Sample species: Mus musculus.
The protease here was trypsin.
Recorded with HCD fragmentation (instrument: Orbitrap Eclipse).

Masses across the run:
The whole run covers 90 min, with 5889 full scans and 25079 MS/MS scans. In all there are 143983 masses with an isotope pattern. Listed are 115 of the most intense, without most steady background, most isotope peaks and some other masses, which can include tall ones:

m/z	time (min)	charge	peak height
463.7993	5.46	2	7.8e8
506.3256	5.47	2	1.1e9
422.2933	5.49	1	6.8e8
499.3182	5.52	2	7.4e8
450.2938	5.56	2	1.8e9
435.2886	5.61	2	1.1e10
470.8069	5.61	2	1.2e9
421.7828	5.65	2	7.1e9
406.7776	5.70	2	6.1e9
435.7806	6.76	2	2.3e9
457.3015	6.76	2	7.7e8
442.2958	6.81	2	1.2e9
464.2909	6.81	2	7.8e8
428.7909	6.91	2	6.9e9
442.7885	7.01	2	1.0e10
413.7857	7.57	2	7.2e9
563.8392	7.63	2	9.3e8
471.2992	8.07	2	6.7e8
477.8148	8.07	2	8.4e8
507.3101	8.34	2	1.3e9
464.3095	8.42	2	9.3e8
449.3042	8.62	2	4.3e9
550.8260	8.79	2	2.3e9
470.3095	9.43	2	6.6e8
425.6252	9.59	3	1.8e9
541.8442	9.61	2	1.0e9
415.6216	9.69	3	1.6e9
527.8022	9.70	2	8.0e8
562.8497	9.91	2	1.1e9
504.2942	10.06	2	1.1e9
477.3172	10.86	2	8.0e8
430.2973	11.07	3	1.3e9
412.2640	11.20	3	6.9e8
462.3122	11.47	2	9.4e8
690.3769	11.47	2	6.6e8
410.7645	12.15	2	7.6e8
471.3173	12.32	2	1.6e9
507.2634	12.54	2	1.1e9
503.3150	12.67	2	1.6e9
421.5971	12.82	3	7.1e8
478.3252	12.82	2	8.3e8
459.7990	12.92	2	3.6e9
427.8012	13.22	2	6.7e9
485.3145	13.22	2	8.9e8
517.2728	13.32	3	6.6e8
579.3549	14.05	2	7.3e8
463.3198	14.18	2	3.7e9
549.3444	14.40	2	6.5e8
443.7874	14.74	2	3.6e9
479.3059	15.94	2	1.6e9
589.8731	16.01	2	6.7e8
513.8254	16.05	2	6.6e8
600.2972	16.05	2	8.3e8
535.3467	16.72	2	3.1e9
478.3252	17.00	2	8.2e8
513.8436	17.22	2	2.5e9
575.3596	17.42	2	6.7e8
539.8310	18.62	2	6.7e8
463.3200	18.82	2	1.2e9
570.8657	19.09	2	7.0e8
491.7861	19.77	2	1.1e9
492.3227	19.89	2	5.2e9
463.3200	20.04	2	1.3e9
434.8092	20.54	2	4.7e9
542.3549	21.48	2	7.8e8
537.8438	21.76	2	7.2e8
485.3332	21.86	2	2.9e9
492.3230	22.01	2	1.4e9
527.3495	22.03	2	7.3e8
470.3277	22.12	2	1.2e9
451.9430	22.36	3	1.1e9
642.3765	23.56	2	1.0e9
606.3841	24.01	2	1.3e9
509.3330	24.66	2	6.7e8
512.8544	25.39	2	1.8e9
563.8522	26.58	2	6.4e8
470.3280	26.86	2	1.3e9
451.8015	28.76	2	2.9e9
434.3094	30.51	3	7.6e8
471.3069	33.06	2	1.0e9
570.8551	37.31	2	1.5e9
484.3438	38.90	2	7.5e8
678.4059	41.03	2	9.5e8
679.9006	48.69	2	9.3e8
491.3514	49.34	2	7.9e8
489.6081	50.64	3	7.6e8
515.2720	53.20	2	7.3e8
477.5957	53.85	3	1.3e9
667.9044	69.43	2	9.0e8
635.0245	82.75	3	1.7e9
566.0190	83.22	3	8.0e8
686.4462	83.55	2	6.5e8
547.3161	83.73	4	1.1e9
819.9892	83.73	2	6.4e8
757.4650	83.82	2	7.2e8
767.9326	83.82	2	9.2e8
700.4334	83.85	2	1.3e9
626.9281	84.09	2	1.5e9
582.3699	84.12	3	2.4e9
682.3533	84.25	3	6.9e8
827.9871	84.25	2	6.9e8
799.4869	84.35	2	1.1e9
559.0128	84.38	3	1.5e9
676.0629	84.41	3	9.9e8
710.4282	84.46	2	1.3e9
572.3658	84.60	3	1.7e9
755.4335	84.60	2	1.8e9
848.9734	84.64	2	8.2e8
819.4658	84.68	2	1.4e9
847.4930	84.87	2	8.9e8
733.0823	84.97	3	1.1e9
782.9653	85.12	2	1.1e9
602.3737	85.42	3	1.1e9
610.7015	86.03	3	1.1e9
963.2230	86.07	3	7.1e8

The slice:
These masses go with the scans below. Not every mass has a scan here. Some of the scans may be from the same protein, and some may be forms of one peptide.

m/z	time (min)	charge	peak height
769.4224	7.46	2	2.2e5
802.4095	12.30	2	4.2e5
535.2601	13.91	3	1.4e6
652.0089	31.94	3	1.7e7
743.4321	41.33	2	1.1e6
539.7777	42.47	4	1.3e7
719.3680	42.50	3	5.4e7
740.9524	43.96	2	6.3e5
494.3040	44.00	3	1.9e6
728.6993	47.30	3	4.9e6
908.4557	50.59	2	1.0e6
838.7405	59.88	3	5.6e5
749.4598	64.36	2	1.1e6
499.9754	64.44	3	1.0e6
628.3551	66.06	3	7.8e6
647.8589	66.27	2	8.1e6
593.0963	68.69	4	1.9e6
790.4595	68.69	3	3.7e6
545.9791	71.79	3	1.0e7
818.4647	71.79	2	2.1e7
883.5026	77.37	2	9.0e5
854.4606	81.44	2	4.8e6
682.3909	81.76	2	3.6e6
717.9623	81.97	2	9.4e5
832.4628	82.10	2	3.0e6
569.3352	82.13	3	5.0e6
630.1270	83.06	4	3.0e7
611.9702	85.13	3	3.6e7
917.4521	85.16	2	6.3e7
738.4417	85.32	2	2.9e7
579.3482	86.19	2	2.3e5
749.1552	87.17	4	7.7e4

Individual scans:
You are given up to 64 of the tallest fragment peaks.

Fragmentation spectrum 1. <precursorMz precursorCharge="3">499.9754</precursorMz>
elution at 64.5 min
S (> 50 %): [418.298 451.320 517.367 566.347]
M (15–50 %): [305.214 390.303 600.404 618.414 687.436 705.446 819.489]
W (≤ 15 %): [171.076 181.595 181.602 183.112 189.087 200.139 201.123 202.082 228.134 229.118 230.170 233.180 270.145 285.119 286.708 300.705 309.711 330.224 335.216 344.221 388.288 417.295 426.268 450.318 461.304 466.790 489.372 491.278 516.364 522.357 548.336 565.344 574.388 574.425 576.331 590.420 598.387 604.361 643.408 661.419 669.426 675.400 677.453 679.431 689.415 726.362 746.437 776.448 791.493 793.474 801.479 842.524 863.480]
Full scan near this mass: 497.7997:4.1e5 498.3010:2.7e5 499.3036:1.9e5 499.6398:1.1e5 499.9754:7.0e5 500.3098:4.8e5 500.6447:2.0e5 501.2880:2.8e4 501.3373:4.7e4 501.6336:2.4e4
Plausible peptides:
  [TMTpro]-IVTSNLDK[TMTpro], 99%
Protein: Transmembrane protein 214 (Tmem214, Q8BM55)
Peak annotations: 451.320: y(1), 566.347: y(2), 679.431: y(3), 793.474: y(4), 491.278: y(6)^2+, 418.298: b(1), 517.367: b(2), 618.414: b(3), 705.446: b(4), 819.489: b(5), 548.336: y(2)-H2O, 661.419: y(3)-H2O, 776.448: y(4)-NH3, 863.480: y(5)-NH3, 600.404: b(3)-H2O, 687.436: b(4)-H2O, 801.479: b(5)-H2O, 390.303: a(1), 489.372: a(2), 590.420: a(3), 677.453: a(4), 791.493: a(5), 171.076: internal TS-H2O, 183.112: internal VT-H2O, 189.087: internal TS, 200.139: internal NL-CO, 201.123: internal VT, 202.082: internal SN, 228.134: internal NL, 229.118: internal LD, 305.214: intact tag

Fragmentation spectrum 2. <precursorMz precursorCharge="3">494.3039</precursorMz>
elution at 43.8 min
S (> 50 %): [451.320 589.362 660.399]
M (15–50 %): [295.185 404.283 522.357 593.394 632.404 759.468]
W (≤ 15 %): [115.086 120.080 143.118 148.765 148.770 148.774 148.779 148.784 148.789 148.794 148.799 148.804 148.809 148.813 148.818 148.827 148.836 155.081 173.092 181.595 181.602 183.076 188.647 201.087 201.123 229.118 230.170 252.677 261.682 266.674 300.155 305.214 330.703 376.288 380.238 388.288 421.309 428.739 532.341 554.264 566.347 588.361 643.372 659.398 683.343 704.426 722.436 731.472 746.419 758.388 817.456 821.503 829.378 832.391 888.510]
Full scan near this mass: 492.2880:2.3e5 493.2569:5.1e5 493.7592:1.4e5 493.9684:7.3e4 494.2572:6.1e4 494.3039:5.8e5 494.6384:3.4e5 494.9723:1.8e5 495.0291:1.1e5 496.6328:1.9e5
Plausible peptides:
  [TMTpro]-VQGAVEAAK[TMTpro], 99%
Protein: Carboxypeptidase Q (Cpq, Q9WVJ3)
Peak annotations: 451.320: y(1), 522.357: y(2), 261.682: y(2)^2+, 593.394: y(3), 722.436: y(4), 821.503: y(5), 404.283: b(1), 532.341: b(2), 589.362: b(3), 660.399: b(4), 759.468: b(5), 888.510: b(6), 704.426: y(4)-H2O, 643.372: b(4)-NH3, 376.288: a(1), 632.404: a(4), 731.472: a(5), 173.092: internal EA-CO, 183.076: internal EA-H2O, 201.087: internal EA, 201.123: internal VE-CO, 229.118: internal VE, 300.155: internal AVE, 305.214: intact tag

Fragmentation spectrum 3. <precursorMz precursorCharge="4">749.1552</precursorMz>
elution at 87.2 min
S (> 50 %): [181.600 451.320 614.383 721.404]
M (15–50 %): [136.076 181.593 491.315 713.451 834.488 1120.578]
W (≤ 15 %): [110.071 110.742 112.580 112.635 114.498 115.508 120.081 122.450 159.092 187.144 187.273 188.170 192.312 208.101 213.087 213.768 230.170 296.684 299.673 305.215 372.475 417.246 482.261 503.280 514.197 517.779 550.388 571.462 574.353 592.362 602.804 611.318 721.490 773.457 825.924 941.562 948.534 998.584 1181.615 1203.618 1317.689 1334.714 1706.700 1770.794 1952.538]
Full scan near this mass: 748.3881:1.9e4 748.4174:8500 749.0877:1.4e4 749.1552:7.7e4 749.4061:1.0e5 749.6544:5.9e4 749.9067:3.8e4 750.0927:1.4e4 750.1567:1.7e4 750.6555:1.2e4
Plausible peptides:
  [TMTpro]-SVTELNGDTITNTMTLGDIVYK[TMTpro], 99%
Protein: Fatty acid-binding protein, liver (Fabp1, P12710)
Peak annotations: 451.320: y(1), 614.383: y(2), 713.451: y(3), 941.562: y(5), 998.584: y(6), 491.315: b(2), 592.362: b(3), 721.404: b(4), 834.488: b(5), 948.534: b(6), 1120.578: b(8), 1334.714: b(10), 574.353: b(3)-H2O, 1203.618: b(9)-H2O, 1317.689: b(10)-NH3, 136.076: imm Y, 305.215: intact tag

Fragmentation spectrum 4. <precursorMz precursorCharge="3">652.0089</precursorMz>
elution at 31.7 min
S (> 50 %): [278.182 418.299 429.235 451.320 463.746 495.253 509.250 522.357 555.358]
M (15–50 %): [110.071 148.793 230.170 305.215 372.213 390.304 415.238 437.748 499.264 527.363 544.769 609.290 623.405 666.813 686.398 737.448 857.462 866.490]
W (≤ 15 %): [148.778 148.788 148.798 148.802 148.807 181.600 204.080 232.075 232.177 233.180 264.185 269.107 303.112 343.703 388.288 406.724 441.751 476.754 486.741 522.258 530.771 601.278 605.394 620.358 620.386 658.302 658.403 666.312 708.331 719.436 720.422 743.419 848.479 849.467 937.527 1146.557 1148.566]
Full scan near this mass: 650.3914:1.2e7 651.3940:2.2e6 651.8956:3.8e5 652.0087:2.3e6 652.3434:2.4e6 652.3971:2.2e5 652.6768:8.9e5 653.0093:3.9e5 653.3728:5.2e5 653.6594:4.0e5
Plausible peptides:
  [TMTpro]-IHMGNC[Carbamidomethyl]AENTAK[TMTpro], 99%
Protein: Acetyl-CoA acetyltransferase, mitochondrial (Acat1, Q8QZT1)
Peak annotations: 451.320: y(1), 522.357: y(2), 623.405: y(3), 737.448: y(4), 866.490: y(5), 937.527: y(6), 418.299: b(1), 555.358: b(2), 278.182: b(2)^2+, 686.398: b(3), 343.703: b(3)^2+, 743.419: b(4), 372.213: b(4)^2+, 857.462: b(5), 429.235: b(5)^2+, 509.250: b(6)^2+, 544.769: b(7)^2+, 609.290: b(8)^2+, 666.312: b(9)^2+, 605.394: y(3)-H2O, 719.436: y(4)-H2O, 720.422: y(4)-NH3, 848.479: y(5)-H2O, 849.467: y(5)-NH3, 390.304: a(1), 527.363: a(2), 658.403: a(3), 204.080: internal C[Carbamidomethyl]A-CO, 232.075: internal C[Carbamidomethyl]A, 269.107: internal HM, 303.112: internal MGN, 110.071: imm H, 305.215: intact tag

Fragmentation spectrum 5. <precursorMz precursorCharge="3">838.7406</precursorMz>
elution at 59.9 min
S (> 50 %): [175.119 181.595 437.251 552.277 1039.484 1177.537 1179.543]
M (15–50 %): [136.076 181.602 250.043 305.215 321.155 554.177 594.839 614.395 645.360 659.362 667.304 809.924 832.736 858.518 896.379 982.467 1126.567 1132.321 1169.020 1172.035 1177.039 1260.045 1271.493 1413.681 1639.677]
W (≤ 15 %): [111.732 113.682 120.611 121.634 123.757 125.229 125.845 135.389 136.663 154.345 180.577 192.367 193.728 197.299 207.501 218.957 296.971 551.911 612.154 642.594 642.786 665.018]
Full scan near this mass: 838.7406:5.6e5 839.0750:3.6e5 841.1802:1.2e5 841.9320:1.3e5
Plausible peptides:
  [TMTpro]-GIRPFPSEETAENDDDVYR, 90%
Protein: Guanine nucleotide exchange factor VAV2 (Vav2, Q60992)
Peak annotations: 175.119: y(1), 437.251: y(3), 552.277: y(4), 667.304: y(5), 896.379: y(7), 1639.677: y(14), 594.839: b(8)^2+, 659.362: b(9)^2+, 809.924: b(12)^2+, 1039.484: b(16)^2+, 321.155: y(2)-NH3, 614.395: b(3)-NH3, 858.518: b(5)-NH3, 832.736: p-H2O^3+, 136.076: imm Y, 305.215: intact tag

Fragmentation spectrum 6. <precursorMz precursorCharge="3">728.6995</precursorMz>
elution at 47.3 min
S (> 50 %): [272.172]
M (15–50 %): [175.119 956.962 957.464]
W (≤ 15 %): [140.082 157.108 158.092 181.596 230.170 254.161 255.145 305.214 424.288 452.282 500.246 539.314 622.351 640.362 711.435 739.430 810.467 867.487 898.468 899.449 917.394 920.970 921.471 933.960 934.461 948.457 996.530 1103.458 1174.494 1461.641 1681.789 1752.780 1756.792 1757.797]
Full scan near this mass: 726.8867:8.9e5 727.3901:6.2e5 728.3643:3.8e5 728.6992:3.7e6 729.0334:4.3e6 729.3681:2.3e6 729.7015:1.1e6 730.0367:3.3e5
Plausible peptides:
  [TMTpro]-FSTVAGES[Formyl]GSADTVRDPR, 30%
  [TMTpro]-FSTVAGESGS[Formyl]ADTVRDPR, 30%
  [TMTpro]-FSTVAGESGSADT[Formyl]VRDPR, 25%
The site of the modification is ambiguous.
Protein: a variant or close relative of Catalase (Cat, P24270)
Peak annotations (top candidate): 175.119: y(1), 272.172: y(2), 452.282: b(1), 539.314: b(2), 640.362: b(3), 739.430: b(4), 810.467: b(5), 867.487: b(6), 996.530: b(7), 899.449: b(15)^2+, 956.962: b(16)^2+, 157.108: y(1)-H2O, 158.092: y(1)-NH3, 254.161: y(2)-H2O, 255.145: y(2)-NH3, 500.246: y(9)-NH3^2+, 622.351: b(3)-H2O, 948.457: b(16)-NH3^2+, 424.288: a(1), 711.435: a(4), 305.214: intact tag, 957.464: b(16)^2+ M+1

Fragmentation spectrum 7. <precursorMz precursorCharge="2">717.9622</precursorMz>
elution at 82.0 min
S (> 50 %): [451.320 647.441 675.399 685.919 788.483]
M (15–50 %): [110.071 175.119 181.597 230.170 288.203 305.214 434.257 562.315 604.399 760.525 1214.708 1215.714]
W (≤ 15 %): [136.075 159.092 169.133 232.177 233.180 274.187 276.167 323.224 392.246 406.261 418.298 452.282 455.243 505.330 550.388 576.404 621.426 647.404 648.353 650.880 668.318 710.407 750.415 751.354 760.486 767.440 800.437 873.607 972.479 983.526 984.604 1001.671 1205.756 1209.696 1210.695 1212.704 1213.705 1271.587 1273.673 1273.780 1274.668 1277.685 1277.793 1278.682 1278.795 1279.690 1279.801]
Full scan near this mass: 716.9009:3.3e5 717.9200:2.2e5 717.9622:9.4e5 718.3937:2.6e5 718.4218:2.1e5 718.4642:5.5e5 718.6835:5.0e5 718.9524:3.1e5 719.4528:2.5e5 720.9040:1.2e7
Plausible peptides:
  [TMTpro]-EQLLPVK[TMTpro], 99%
Protein: Complement factor B (Cfb, P04186)
Peak annotations: 451.320: y(1), 550.388: y(2), 647.441: y(3), 760.525: y(4), 873.607: y(5), 1001.671: y(6), 434.257: b(1), 562.315: b(2), 675.399: b(3), 788.483: b(4), 984.604: b(6), 406.261: a(1), 647.404: a(3), 760.486: a(4), 452.282: internal QLLP, 305.214: intact tag

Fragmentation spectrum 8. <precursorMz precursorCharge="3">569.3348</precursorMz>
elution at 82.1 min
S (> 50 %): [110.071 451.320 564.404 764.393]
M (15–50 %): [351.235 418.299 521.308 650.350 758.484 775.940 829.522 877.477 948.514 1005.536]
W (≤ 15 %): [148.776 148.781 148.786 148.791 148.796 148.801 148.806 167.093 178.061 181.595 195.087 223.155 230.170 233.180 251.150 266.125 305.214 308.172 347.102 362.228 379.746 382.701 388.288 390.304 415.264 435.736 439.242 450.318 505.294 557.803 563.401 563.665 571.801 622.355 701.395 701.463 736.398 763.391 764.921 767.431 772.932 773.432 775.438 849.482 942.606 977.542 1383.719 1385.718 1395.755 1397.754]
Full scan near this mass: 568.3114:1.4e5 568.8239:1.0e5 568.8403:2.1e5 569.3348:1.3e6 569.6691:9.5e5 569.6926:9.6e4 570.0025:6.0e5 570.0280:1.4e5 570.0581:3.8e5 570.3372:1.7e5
Plausible peptides:
  [TMTpro]-LCENIAGHLK[TMTpro], 99%
Protein: Catalase (Cat, P24270)
Peak annotations: 451.320: y(1), 564.404: y(2), 701.463: y(3), 351.235: y(3)^2+, 758.484: y(4), 379.746: y(4)^2+, 829.522: y(5), 415.264: y(5)^2+, 942.606: y(6), 418.299: b(1), 521.308: b(2), 650.350: b(3), 764.393: b(4), 877.477: b(5), 948.514: b(6), 1005.536: b(7), 571.801: b(8)^2+, 390.304: a(1), 622.355: a(3), 736.398: a(4), 849.482: a(5), 977.542: a(7), 563.665: p-NH3^3+, 167.093: internal GH-CO, 195.087: internal GH, 223.155: internal HL-CO, 251.150: internal HL, 266.125: internal AGH, 308.172: internal GHL, 347.102: internal CEN, 110.071: imm H, 305.214: intact tag

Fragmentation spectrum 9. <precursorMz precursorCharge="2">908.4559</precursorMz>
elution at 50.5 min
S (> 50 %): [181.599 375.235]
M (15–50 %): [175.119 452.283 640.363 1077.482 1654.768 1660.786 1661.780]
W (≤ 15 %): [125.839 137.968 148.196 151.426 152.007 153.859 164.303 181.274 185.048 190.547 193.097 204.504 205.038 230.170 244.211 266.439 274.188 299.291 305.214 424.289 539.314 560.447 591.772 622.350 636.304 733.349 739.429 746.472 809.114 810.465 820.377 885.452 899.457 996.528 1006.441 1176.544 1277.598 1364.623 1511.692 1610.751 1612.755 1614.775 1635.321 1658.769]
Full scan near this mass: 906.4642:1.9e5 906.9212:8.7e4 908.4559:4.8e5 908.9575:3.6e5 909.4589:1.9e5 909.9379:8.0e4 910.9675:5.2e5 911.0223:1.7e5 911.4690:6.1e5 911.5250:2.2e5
Plausible peptides:
  [TMTpro]-FSTVAGESGS[Formyl]ADTVR, 75%
  [TMTpro]-FSTVAGES[Formyl]GSADTVR, 10%
The site of the modification is ambiguous.
Protein: a variant or close relative of Catalase (Cat, P24270)
Peak annotations (top candidate): 175.119: y(1), 274.188: y(2), 375.235: y(3), 733.349: y(7), 820.377: y(8), 1006.441: y(10), 1077.482: y(11), 1176.544: y(12), 1277.598: y(13), 1364.623: y(14), 452.283: b(1), 539.314: b(2), 640.363: b(3), 739.429: b(4), 810.465: b(5), 996.528: b(7), 622.350: b(3)-H2O, 424.289: a(1), 899.457: p-H2O^2+, 305.214: intact tag

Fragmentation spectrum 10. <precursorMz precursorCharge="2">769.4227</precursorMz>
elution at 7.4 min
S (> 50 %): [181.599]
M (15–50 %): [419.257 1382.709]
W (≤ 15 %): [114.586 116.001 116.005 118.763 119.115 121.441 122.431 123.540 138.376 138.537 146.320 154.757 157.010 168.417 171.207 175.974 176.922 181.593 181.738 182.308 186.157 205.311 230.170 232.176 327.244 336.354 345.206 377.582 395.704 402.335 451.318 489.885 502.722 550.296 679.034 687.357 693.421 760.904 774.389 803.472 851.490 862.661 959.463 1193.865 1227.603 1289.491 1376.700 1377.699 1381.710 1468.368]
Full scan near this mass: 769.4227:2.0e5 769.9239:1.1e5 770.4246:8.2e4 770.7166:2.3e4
Plausible peptides:
  [TMTpro]-NMHSANQK[TMTpro], 99%
Protein: Perilipin-2 (Plin2, P43883)
Peak annotations: 451.318: y(1), 693.421: y(3), 851.490: y(5), 419.257: b(1), 550.296: b(2), 687.357: b(3), 774.389: b(4), 959.463: b(6), 760.904: p-NH3^2+

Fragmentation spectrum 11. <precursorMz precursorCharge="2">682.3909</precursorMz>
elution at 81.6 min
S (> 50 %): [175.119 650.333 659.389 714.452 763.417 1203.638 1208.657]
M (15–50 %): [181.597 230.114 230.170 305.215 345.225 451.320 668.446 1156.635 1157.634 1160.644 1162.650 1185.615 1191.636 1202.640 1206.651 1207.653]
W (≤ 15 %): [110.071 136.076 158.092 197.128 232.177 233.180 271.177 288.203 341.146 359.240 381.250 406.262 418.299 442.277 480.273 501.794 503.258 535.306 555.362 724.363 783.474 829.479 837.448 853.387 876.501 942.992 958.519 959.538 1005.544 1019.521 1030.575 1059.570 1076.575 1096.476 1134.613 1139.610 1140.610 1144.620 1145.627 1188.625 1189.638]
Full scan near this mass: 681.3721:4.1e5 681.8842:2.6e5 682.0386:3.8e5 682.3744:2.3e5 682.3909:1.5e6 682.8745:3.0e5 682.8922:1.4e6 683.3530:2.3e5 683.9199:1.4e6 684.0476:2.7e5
Plausible peptides:
  [TMTpro]-TEDIIT[Formyl]AIR, 90%
Protein: 4-hydroxyphenylpyruvate dioxygenase (Hpd, P49429)
Peak annotations: 175.119: y(1), 288.203: y(2), 359.240: y(3), 714.452: y(6), 829.479: y(7), 958.519: y(8), 406.262: b(1), 535.306: b(2), 650.333: b(3), 763.417: b(4), 876.501: b(5), 1005.544: b(6), 1076.575: b(7), 158.092: y(1)-NH3, 271.177: y(2)-NH3, 305.215: intact tag

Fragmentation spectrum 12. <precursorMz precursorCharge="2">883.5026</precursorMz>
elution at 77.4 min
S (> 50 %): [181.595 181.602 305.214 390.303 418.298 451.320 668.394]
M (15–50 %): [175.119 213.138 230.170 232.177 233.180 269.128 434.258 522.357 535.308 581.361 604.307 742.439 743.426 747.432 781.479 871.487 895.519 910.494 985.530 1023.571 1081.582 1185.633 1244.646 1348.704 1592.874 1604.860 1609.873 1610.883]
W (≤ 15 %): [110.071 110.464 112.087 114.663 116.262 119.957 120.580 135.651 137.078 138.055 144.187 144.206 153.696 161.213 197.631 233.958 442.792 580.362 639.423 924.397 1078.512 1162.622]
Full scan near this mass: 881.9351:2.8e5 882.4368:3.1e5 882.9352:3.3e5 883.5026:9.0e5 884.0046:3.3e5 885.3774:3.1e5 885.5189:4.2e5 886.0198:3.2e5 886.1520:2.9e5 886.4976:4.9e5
Plausible peptides:
  [TMTpro]-IYSLNEGYAK[TMTpro], 99%
Protein: Fructose-1,6-bisphosphatase 1 (Fbp1, Q9QXD6)
Peak annotations: 451.320: y(1), 522.357: y(2), 742.439: y(4), 871.487: y(5), 985.530: y(6), 1185.633: y(8), 1348.704: y(9), 418.298: b(1), 581.361: b(2), 668.394: b(3), 781.479: b(4), 895.519: b(5), 1081.582: b(7), 1244.646: b(8), 390.303: a(1), 305.214: intact tag

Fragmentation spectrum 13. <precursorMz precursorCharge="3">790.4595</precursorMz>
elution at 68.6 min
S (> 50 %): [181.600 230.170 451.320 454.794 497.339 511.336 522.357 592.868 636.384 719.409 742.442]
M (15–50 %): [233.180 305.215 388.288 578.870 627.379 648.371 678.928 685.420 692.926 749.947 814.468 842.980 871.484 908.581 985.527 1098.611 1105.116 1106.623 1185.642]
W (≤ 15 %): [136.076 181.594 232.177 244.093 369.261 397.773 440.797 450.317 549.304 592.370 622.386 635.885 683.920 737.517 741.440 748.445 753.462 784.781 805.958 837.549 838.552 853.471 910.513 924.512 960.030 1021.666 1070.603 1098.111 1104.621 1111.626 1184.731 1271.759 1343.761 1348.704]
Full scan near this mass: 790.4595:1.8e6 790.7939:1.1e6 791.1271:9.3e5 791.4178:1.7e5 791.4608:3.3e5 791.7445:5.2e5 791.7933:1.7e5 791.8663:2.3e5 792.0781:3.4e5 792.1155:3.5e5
Relative to scan 12, the neutral mass is about 603.37 Da heavier. Shared peaks include scan 12's y(1), y(2), y(4), y(5), y(6), y(8) and y(9). Moved by the same mass: scan 12's b(1) to 1021.666 (b(4) here), b(2) to 1184.731 (b(5) here), b(3) to 1271.759 (b(6) here).
Plausible peptides:
  [TMTpro]-K[TMTpro]GNIYSLNEGYAK[TMTpro], 99%
Protein: Fructose-1,6-bisphosphatase 1 (Fbp1, Q9QXD6)
Peak annotations: 451.320: y(1), 522.357: y(2), 685.420: y(3), 742.442: y(4), 871.484: y(5), 985.527: y(6), 1098.611: y(7), 1185.642: y(8), 1348.704: y(9), 737.517: b(1), 369.261: b(1)^2+, 397.773: b(2)^2+, 908.581: b(3), 454.794: b(3)^2+, 1021.666: b(4), 511.336: b(4)^2+, 1184.731: b(5), 592.868: b(5)^2+, 1271.759: b(6), 636.384: b(6)^2+, 692.926: b(7)^2+, 749.947: b(8)^2+, 814.468: b(9)^2+, 842.980: b(10)^2+, 924.512: b(11)^2+, 960.030: b(12)^2+, 853.471: y(5)-H2O, 627.379: b(6)-H2O^2+, 683.920: b(7)-H2O^2+, 741.440: b(8)-NH3^2+, 805.958: b(9)-NH3^2+, 784.781: p-NH3^3+, 244.093: internal NE, 136.076: imm Y, 305.215: intact tag

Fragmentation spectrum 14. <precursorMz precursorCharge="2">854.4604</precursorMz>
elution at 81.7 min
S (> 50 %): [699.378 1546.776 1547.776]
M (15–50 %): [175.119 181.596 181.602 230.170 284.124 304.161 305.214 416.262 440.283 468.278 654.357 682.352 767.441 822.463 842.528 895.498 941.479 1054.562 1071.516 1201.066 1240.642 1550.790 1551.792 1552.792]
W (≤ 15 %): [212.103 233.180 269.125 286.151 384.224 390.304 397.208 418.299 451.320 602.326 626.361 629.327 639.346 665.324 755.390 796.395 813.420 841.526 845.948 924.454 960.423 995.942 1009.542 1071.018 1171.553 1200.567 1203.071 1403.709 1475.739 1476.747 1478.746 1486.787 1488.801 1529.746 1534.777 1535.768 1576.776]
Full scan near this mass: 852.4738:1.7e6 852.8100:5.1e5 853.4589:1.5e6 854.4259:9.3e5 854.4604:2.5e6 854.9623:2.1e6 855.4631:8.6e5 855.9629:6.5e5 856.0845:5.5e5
Plausible peptides:
  [TMTpro]-YWLQNPGELQR, 99%
Protein: N-acyl-aromatic-L-amino acid amidohydrolase (carboxylate-forming) (Acy3, Q91XE4)
Peak annotations: 175.119: y(1), 416.262: y(3), 602.326: y(5), 699.378: y(6), 813.420: y(7), 941.479: y(8), 1054.562: y(9), 1240.642: y(10), 468.278: b(1), 654.357: b(2), 767.441: b(3), 895.498: b(4), 1009.542: b(5), 286.151: y(2)-NH3, 682.352: y(6)-NH3, 796.395: y(7)-NH3, 924.454: y(8)-NH3, 440.283: a(1), 626.361: a(2), 845.948: p-NH3^2+, 269.125: internal NPG, 284.124: internal PGE, 397.208: internal PGEL, 305.214: intact tag

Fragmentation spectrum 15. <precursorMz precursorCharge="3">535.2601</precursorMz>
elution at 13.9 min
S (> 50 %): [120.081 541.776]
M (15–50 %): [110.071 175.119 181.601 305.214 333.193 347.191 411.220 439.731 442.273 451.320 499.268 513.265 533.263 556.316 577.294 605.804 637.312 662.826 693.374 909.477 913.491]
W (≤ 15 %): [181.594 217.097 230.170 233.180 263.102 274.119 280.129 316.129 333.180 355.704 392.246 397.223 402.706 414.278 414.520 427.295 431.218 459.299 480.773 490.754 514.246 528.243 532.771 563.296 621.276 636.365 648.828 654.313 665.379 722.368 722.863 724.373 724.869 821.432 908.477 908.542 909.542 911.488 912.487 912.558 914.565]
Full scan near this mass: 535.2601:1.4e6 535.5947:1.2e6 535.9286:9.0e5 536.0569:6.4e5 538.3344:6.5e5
Plausible peptides:
  [TMTpro]-HNHQGFGAGNFN, 99%
Protein: 4-hydroxyphenylpyruvate dioxygenase (Hpd, P49429)
Peak annotations: 280.129: y(2), 442.273: b(1), 556.316: b(2), 693.374: b(3), 347.191: b(3)^2+, 821.432: b(4), 411.220: b(4)^2+, 439.731: b(5)^2+, 513.265: b(6)^2+, 541.776: b(7)^2+, 577.294: b(8)^2+, 605.804: b(9)^2+, 662.826: b(10)^2+, 263.102: y(2)-NH3, 402.706: b(4)-NH3^2+, 431.218: b(5)-NH3^2+, 532.771: b(7)-H2O^2+, 533.263: b(7)-NH3^2+, 654.313: b(10)-NH3^2+, 414.278: a(1), 665.379: a(3), 110.071: imm H, 120.081: imm F, 305.214: intact tag

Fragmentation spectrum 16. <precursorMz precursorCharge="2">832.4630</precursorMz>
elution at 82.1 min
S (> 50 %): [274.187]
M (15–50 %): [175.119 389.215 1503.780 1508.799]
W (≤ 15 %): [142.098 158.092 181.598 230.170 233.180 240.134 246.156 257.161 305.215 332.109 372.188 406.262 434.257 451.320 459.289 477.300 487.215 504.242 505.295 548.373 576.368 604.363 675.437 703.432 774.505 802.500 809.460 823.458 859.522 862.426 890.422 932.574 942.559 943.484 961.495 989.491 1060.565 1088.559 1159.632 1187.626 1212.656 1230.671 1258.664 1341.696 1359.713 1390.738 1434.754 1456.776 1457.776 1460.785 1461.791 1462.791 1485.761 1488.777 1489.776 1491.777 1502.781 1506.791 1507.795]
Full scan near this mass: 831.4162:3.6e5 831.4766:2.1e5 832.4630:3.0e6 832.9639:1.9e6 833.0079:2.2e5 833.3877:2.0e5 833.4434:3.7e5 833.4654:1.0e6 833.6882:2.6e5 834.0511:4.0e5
Plausible peptides:
  [TMTpro]-T[Formyl]AVVVGTVTDDVR, 80%
Protein: Large ribosomal subunit protein eL18 (Rpl18, P35980), if the peptide is right
Peak annotations: 175.119: y(1), 274.187: y(2), 389.215: y(3), 504.242: y(4), 862.426: y(8), 961.495: y(9), 1060.565: y(10), 1159.632: y(11), 1230.671: y(12), 434.257: b(1), 505.295: b(2), 604.363: b(3), 703.432: b(4), 802.500: b(5), 859.522: b(6), 1390.738: b(11), 158.092: y(1)-NH3, 257.161: y(2)-NH3, 372.188: y(3)-NH3, 487.215: y(4)-NH3, 943.484: y(9)-H2O, 1212.656: y(12)-H2O, 942.559: b(7)-H2O, 406.262: a(1), 477.300: a(2), 576.368: a(3), 675.437: a(4), 774.505: a(5), 823.458: p-H2O^2+, 332.109: internal TDD, 305.215: intact tag

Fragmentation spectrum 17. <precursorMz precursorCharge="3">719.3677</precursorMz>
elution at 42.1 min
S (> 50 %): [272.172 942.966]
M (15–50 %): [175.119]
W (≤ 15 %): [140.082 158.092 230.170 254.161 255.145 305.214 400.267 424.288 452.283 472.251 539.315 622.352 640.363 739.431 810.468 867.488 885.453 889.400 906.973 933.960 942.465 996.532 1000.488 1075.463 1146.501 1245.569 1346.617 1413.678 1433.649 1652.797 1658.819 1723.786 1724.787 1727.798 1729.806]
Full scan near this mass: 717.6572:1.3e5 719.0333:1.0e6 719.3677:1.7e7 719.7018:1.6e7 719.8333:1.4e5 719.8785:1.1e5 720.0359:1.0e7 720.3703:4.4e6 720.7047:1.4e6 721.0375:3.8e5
Plausible peptides:
  [TMTpro]-FSTVAGESGSADTVRDPR, 99%
Protein: a variant or close relative of Catalase (Cat, P24270)
Peak annotations: 175.119: y(1), 272.172: y(2), 1346.617: y(13), 452.283: b(1), 539.315: b(2), 640.363: b(3), 739.431: b(4), 810.468: b(5), 867.488: b(6), 996.532: b(7), 1413.678: b(12), 885.453: b(15)^2+, 942.966: b(16)^2+, 158.092: y(1)-NH3, 254.161: y(2)-H2O, 255.145: y(2)-NH3, 622.352: b(3)-H2O, 933.960: b(16)-H2O^2+, 424.288: a(1), 472.251: internal DTVR, 305.214: intact tag

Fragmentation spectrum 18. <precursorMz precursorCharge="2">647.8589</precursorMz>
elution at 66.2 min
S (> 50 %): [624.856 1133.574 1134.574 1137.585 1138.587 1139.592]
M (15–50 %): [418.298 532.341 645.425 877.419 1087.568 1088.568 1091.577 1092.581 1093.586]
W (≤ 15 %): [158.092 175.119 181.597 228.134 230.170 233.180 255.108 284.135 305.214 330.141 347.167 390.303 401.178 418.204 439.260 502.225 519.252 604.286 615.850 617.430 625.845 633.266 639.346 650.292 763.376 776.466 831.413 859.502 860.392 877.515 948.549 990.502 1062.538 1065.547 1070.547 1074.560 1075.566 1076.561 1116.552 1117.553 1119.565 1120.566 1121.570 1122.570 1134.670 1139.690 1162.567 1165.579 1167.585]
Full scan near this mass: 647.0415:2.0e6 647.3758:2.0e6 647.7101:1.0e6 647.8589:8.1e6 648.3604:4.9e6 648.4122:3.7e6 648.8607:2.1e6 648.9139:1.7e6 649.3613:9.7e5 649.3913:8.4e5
Plausible peptides:
  [TMTpro]-LNIMTAGS[Formyl]R, 90%
Protein: Catalase (Cat, P24270)
Peak annotations: 175.119: y(1), 347.167: y(3), 418.204: y(4), 519.252: y(5), 650.292: y(6), 763.376: y(7), 877.419: y(8), 418.298: b(1), 532.341: b(2), 645.425: b(3), 776.466: b(4), 877.515: b(5), 948.549: b(6), 158.092: y(1)-NH3, 330.141: y(3)-NH3, 401.178: y(4)-NH3, 502.225: y(5)-NH3, 633.266: y(6)-NH3, 860.392: y(8)-NH3, 859.502: b(5)-H2O, 390.303: a(1), 617.430: a(3), 639.346: p-NH3^2+, 305.214: intact tag

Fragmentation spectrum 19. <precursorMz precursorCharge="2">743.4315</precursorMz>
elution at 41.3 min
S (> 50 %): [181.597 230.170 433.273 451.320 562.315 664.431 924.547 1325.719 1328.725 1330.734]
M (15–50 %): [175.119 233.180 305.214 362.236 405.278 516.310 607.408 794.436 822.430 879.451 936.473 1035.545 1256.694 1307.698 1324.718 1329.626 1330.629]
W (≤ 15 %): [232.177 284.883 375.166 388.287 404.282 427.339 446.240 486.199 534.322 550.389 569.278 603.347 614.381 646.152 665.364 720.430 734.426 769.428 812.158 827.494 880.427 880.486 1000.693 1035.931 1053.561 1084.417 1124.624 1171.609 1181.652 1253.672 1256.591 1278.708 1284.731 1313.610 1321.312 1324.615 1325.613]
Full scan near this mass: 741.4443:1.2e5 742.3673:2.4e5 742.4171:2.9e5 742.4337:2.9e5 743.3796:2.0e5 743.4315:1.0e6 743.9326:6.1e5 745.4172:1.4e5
Plausible peptides:
  [TMTpro]-GAT[Formyl]PYGGVK[TMTpro], 90%
Protein: Acetyl-CoA acetyltransferase, mitochondrial (Acat1, Q8QZT1)
Peak annotations: 451.320: y(1), 550.389: y(2), 607.408: y(3), 664.431: y(4), 827.494: y(5), 924.547: y(6), 1124.624: y(8), 362.236: b(1), 433.273: b(2), 562.315: b(3), 822.430: b(5), 879.451: b(6), 936.473: b(7), 1035.545: b(8), 405.278: a(2), 534.322: a(3), 794.436: a(5), 734.426: p-H2O^2+, 375.166: internal PYGG, 305.214: intact tag

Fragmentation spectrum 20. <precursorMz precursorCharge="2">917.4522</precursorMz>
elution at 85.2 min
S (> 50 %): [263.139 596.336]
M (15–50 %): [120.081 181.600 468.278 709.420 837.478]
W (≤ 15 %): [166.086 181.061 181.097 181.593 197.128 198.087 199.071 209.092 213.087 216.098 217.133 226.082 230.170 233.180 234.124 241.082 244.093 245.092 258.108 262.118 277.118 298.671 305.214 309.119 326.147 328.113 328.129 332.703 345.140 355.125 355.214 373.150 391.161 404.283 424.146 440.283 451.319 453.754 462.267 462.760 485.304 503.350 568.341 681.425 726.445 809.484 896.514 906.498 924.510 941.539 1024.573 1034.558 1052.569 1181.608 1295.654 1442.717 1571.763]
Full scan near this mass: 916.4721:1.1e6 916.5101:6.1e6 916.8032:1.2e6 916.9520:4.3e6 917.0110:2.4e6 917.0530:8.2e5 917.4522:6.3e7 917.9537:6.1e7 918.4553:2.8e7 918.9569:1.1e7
Plausible peptides:
  [TMTpro]-YQLQSQENFEPF, 99%
Protein: Fatty acid-binding protein, liver (Fabp1, P12710)
Peak annotations: 166.086: y(1), 263.139: y(2), 468.278: b(1), 596.336: b(2), 709.420: b(3), 837.478: b(4), 924.510: b(5), 1052.569: b(6), 1181.608: b(7), 1295.654: b(8), 1442.717: b(9), 1571.763: b(10), 906.498: b(5)-H2O, 1034.558: b(6)-H2O, 440.283: a(1), 568.341: a(2), 681.425: a(3), 809.484: a(4), 896.514: a(5), 1024.573: a(6), 198.087: internal QS-H2O, 216.098: internal QS, 226.082: internal EN-H2O, 234.124: internal NF-CO, 244.093: internal EN, 258.108: internal QE, 262.118: internal NF, 277.118: internal FE, 345.140: internal SQE, 373.150: internal ENF-H2O, 391.161: internal ENF, 120.081: imm F, 305.214: intact tag

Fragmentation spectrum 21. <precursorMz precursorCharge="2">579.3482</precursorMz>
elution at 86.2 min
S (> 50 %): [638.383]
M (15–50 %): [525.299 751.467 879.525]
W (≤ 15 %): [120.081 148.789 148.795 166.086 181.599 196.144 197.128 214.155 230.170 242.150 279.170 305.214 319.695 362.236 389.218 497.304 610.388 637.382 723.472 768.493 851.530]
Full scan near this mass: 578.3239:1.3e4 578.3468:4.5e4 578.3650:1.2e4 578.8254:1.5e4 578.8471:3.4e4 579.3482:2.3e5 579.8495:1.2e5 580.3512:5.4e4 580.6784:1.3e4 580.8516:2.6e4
Plausible peptides:
  [TMTpro]-GYLLQIF, 99%
Protein: 4-hydroxyphenylpyruvate dioxygenase (Hpd, P49429)
Peak annotations: 166.086: y(1), 279.170: y(2), 362.236: b(1), 525.299: b(2), 638.383: b(3), 751.467: b(4), 879.525: b(5), 389.218: y(3)-H2O, 497.304: a(2), 610.388: a(3), 723.472: a(4), 851.530: a(5), 214.155: internal LQ-CO, 242.150: internal LQ, 120.081: imm F, 305.214: intact tag

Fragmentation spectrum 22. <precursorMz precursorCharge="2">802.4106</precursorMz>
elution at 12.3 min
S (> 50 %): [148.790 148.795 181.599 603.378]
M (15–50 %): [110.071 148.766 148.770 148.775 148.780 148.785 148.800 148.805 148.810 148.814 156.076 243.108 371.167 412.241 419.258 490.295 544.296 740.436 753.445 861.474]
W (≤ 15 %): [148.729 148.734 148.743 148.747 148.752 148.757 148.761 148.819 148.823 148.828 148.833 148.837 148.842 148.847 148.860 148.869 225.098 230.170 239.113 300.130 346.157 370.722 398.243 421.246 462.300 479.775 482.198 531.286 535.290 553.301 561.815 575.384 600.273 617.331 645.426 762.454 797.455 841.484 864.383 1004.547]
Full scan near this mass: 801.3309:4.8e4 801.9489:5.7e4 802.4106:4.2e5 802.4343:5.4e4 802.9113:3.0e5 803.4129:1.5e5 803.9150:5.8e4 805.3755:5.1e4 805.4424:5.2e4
Plausible peptides:
  [TMTpro]-NAIHTYTQAGSH, 99%
Protein: Catalase (Cat, P24270)
Peak annotations: 156.076: y(1), 243.108: y(2), 300.130: y(3), 371.167: y(4), 600.273: y(6), 864.383: y(8), 419.258: b(1), 490.295: b(2), 603.378: b(3), 740.436: b(4), 841.484: b(5), 1004.547: b(6), 553.301: b(7)^2+, 617.331: b(8)^2+, 225.098: y(2)-H2O, 482.198: y(5)-NH3, 544.296: b(7)-H2O^2+, 462.300: a(2), 575.384: a(3), 110.071: imm H

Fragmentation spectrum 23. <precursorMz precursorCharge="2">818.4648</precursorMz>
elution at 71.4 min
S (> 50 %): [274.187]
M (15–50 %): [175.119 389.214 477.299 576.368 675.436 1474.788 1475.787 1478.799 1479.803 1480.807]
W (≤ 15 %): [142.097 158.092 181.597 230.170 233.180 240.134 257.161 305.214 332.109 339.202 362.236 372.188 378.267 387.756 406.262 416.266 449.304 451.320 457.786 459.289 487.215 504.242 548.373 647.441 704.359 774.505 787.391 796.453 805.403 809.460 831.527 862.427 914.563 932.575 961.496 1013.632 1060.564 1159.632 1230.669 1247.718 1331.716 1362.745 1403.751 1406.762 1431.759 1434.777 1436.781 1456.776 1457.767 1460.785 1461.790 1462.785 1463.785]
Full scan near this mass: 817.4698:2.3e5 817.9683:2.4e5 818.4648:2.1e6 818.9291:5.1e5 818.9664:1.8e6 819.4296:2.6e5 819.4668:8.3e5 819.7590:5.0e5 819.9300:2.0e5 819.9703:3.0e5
Plausible peptides:
  [TMTpro]-TAVVVGTVTDDVR, 99%
Protein: Large ribosomal subunit protein eL18 (Rpl18, P35980)
Peak annotations: 175.119: y(1), 274.187: y(2), 389.214: y(3), 504.242: y(4), 704.359: y(6), 805.403: y(7), 862.427: y(8), 961.496: y(9), 1060.564: y(10), 1159.632: y(11), 1230.669: y(12), 406.262: b(1), 477.299: b(2), 576.368: b(3), 675.436: b(4), 774.505: b(5), 831.527: b(6), 932.575: b(7), 1247.718: b(10), 1362.745: b(11), 158.092: y(1)-NH3, 257.161: y(2)-NH3, 372.188: y(3)-NH3, 487.215: y(4)-NH3, 787.391: y(7)-H2O, 459.289: b(2)-H2O, 914.563: b(7)-H2O, 1013.632: b(8)-H2O, 378.267: a(1), 449.304: a(2), 548.373: a(3), 647.441: a(4), 809.460: p-H2O^2+, 332.109: internal TDD, 305.214: intact tag

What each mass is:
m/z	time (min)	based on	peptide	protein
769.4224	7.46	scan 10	[TMTpro]-NMHSANQK[TMTpro]	Plin2
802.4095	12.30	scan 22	[TMTpro]-NAIHTYTQAGSH	Cat
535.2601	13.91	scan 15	[TMTpro]-HNHQGFGAGNFN	Hpd
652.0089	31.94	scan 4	[TMTpro]-IHMGNC[Carbamidomethyl]AENTAK[TMTpro]	Acat1
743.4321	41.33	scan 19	[TMTpro]-GAT[Formyl]PYGGVK[TMTpro]	Acat1
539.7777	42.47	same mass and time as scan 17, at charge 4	[TMTpro]-FSTVAGESGSADTVRDPR	a variant or close relative of Cat
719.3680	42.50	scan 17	[TMTpro]-FSTVAGESGSADTVRDPR	a variant or close relative of Cat
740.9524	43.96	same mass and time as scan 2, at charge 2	[TMTpro]-VQGAVEAAK[TMTpro]	Cpq
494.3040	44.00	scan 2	[TMTpro]-VQGAVEAAK[TMTpro]	Cpq
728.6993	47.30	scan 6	[TMTpro]-FSTVAGES[Formyl]GSADTVRDPR (site uncertain)	a variant or close relative of Cat
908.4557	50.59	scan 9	[TMTpro]-FSTVAGESGS[Formyl]ADTVR (site uncertain)	a variant or close relative of Cat
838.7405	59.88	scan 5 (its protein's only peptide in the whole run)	[TMTpro]-GIRPFPSEETAENDDDVYR	Vav2 (rests on one peptide)
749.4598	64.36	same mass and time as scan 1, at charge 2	[TMTpro]-IVTSNLDK[TMTpro]	Tmem214
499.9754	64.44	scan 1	[TMTpro]-IVTSNLDK[TMTpro]	Tmem214
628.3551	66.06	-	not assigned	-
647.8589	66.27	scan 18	[TMTpro]-LNIMTAGS[Formyl]R	Cat
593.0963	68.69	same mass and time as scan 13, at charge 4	[TMTpro]-K[TMTpro]GNIYSLNEGYAK[TMTpro]	Fbp1
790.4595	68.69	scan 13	[TMTpro]-K[TMTpro]GNIYSLNEGYAK[TMTpro]	Fbp1
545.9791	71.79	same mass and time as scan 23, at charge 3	[TMTpro]-TAVVVGTVTDDVR	Rpl18
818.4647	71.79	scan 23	[TMTpro]-TAVVVGTVTDDVR	Rpl18
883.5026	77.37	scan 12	[TMTpro]-IYSLNEGYAK[TMTpro]	Fbp1
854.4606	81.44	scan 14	[TMTpro]-YWLQNPGELQR	Acy3
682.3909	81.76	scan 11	[TMTpro]-TEDIIT[Formyl]AIR	Hpd
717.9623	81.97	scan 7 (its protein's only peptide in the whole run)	[TMTpro]-EQLLPVK[TMTpro]	Cfb (rests on one peptide)
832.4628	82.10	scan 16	[TMTpro]-T[Formyl]AVVVGTVTDDVR (uncertain)	Rpl18, if the peptide is right
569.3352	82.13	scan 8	[TMTpro]-LCENIAGHLK[TMTpro]	Cat
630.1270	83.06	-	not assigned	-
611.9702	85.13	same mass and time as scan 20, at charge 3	[TMTpro]-YQLQSQENFEPF	Fabp1
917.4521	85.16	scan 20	[TMTpro]-YQLQSQENFEPF	Fabp1
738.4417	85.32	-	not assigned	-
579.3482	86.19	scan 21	[TMTpro]-GYLLQIF	Hpd
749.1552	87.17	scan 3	[TMTpro]-SVTELNGDTITNTMTLGDIVYK[TMTpro]	Fabp1

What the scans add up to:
- Scans 3 and 20: 2 peptides of Fatty acid-binding protein, liver (Fabp1, P12710). These scans cover residues 7-18 and 100-121 of its 127 residues.
- Scans 4 and 19: 2 peptides of Acetyl-CoA acetyltransferase, mitochondrial (Acat1, Q8QZT1). These scans cover residues 163-171 and 188-199 of its 424 residues.
- Scans 6, 8, 9, 17, 18 and 22: 5 peptides of Catalase (Cat, P24270) or of its close relatives.
- Scans 11, 15 and 21: 3 peptides of 4-hydroxyphenylpyruvate dioxygenase (Hpd, P49429). These scans cover residues 271-279, 330-336 and 354-365 of its 393 residues.
- Scans 12 and 13: 2 peptides of Fructose-1,6-bisphosphatase 1 (Fbp1, Q9QXD6). These scans cover residues 206-218 of its 338 residues.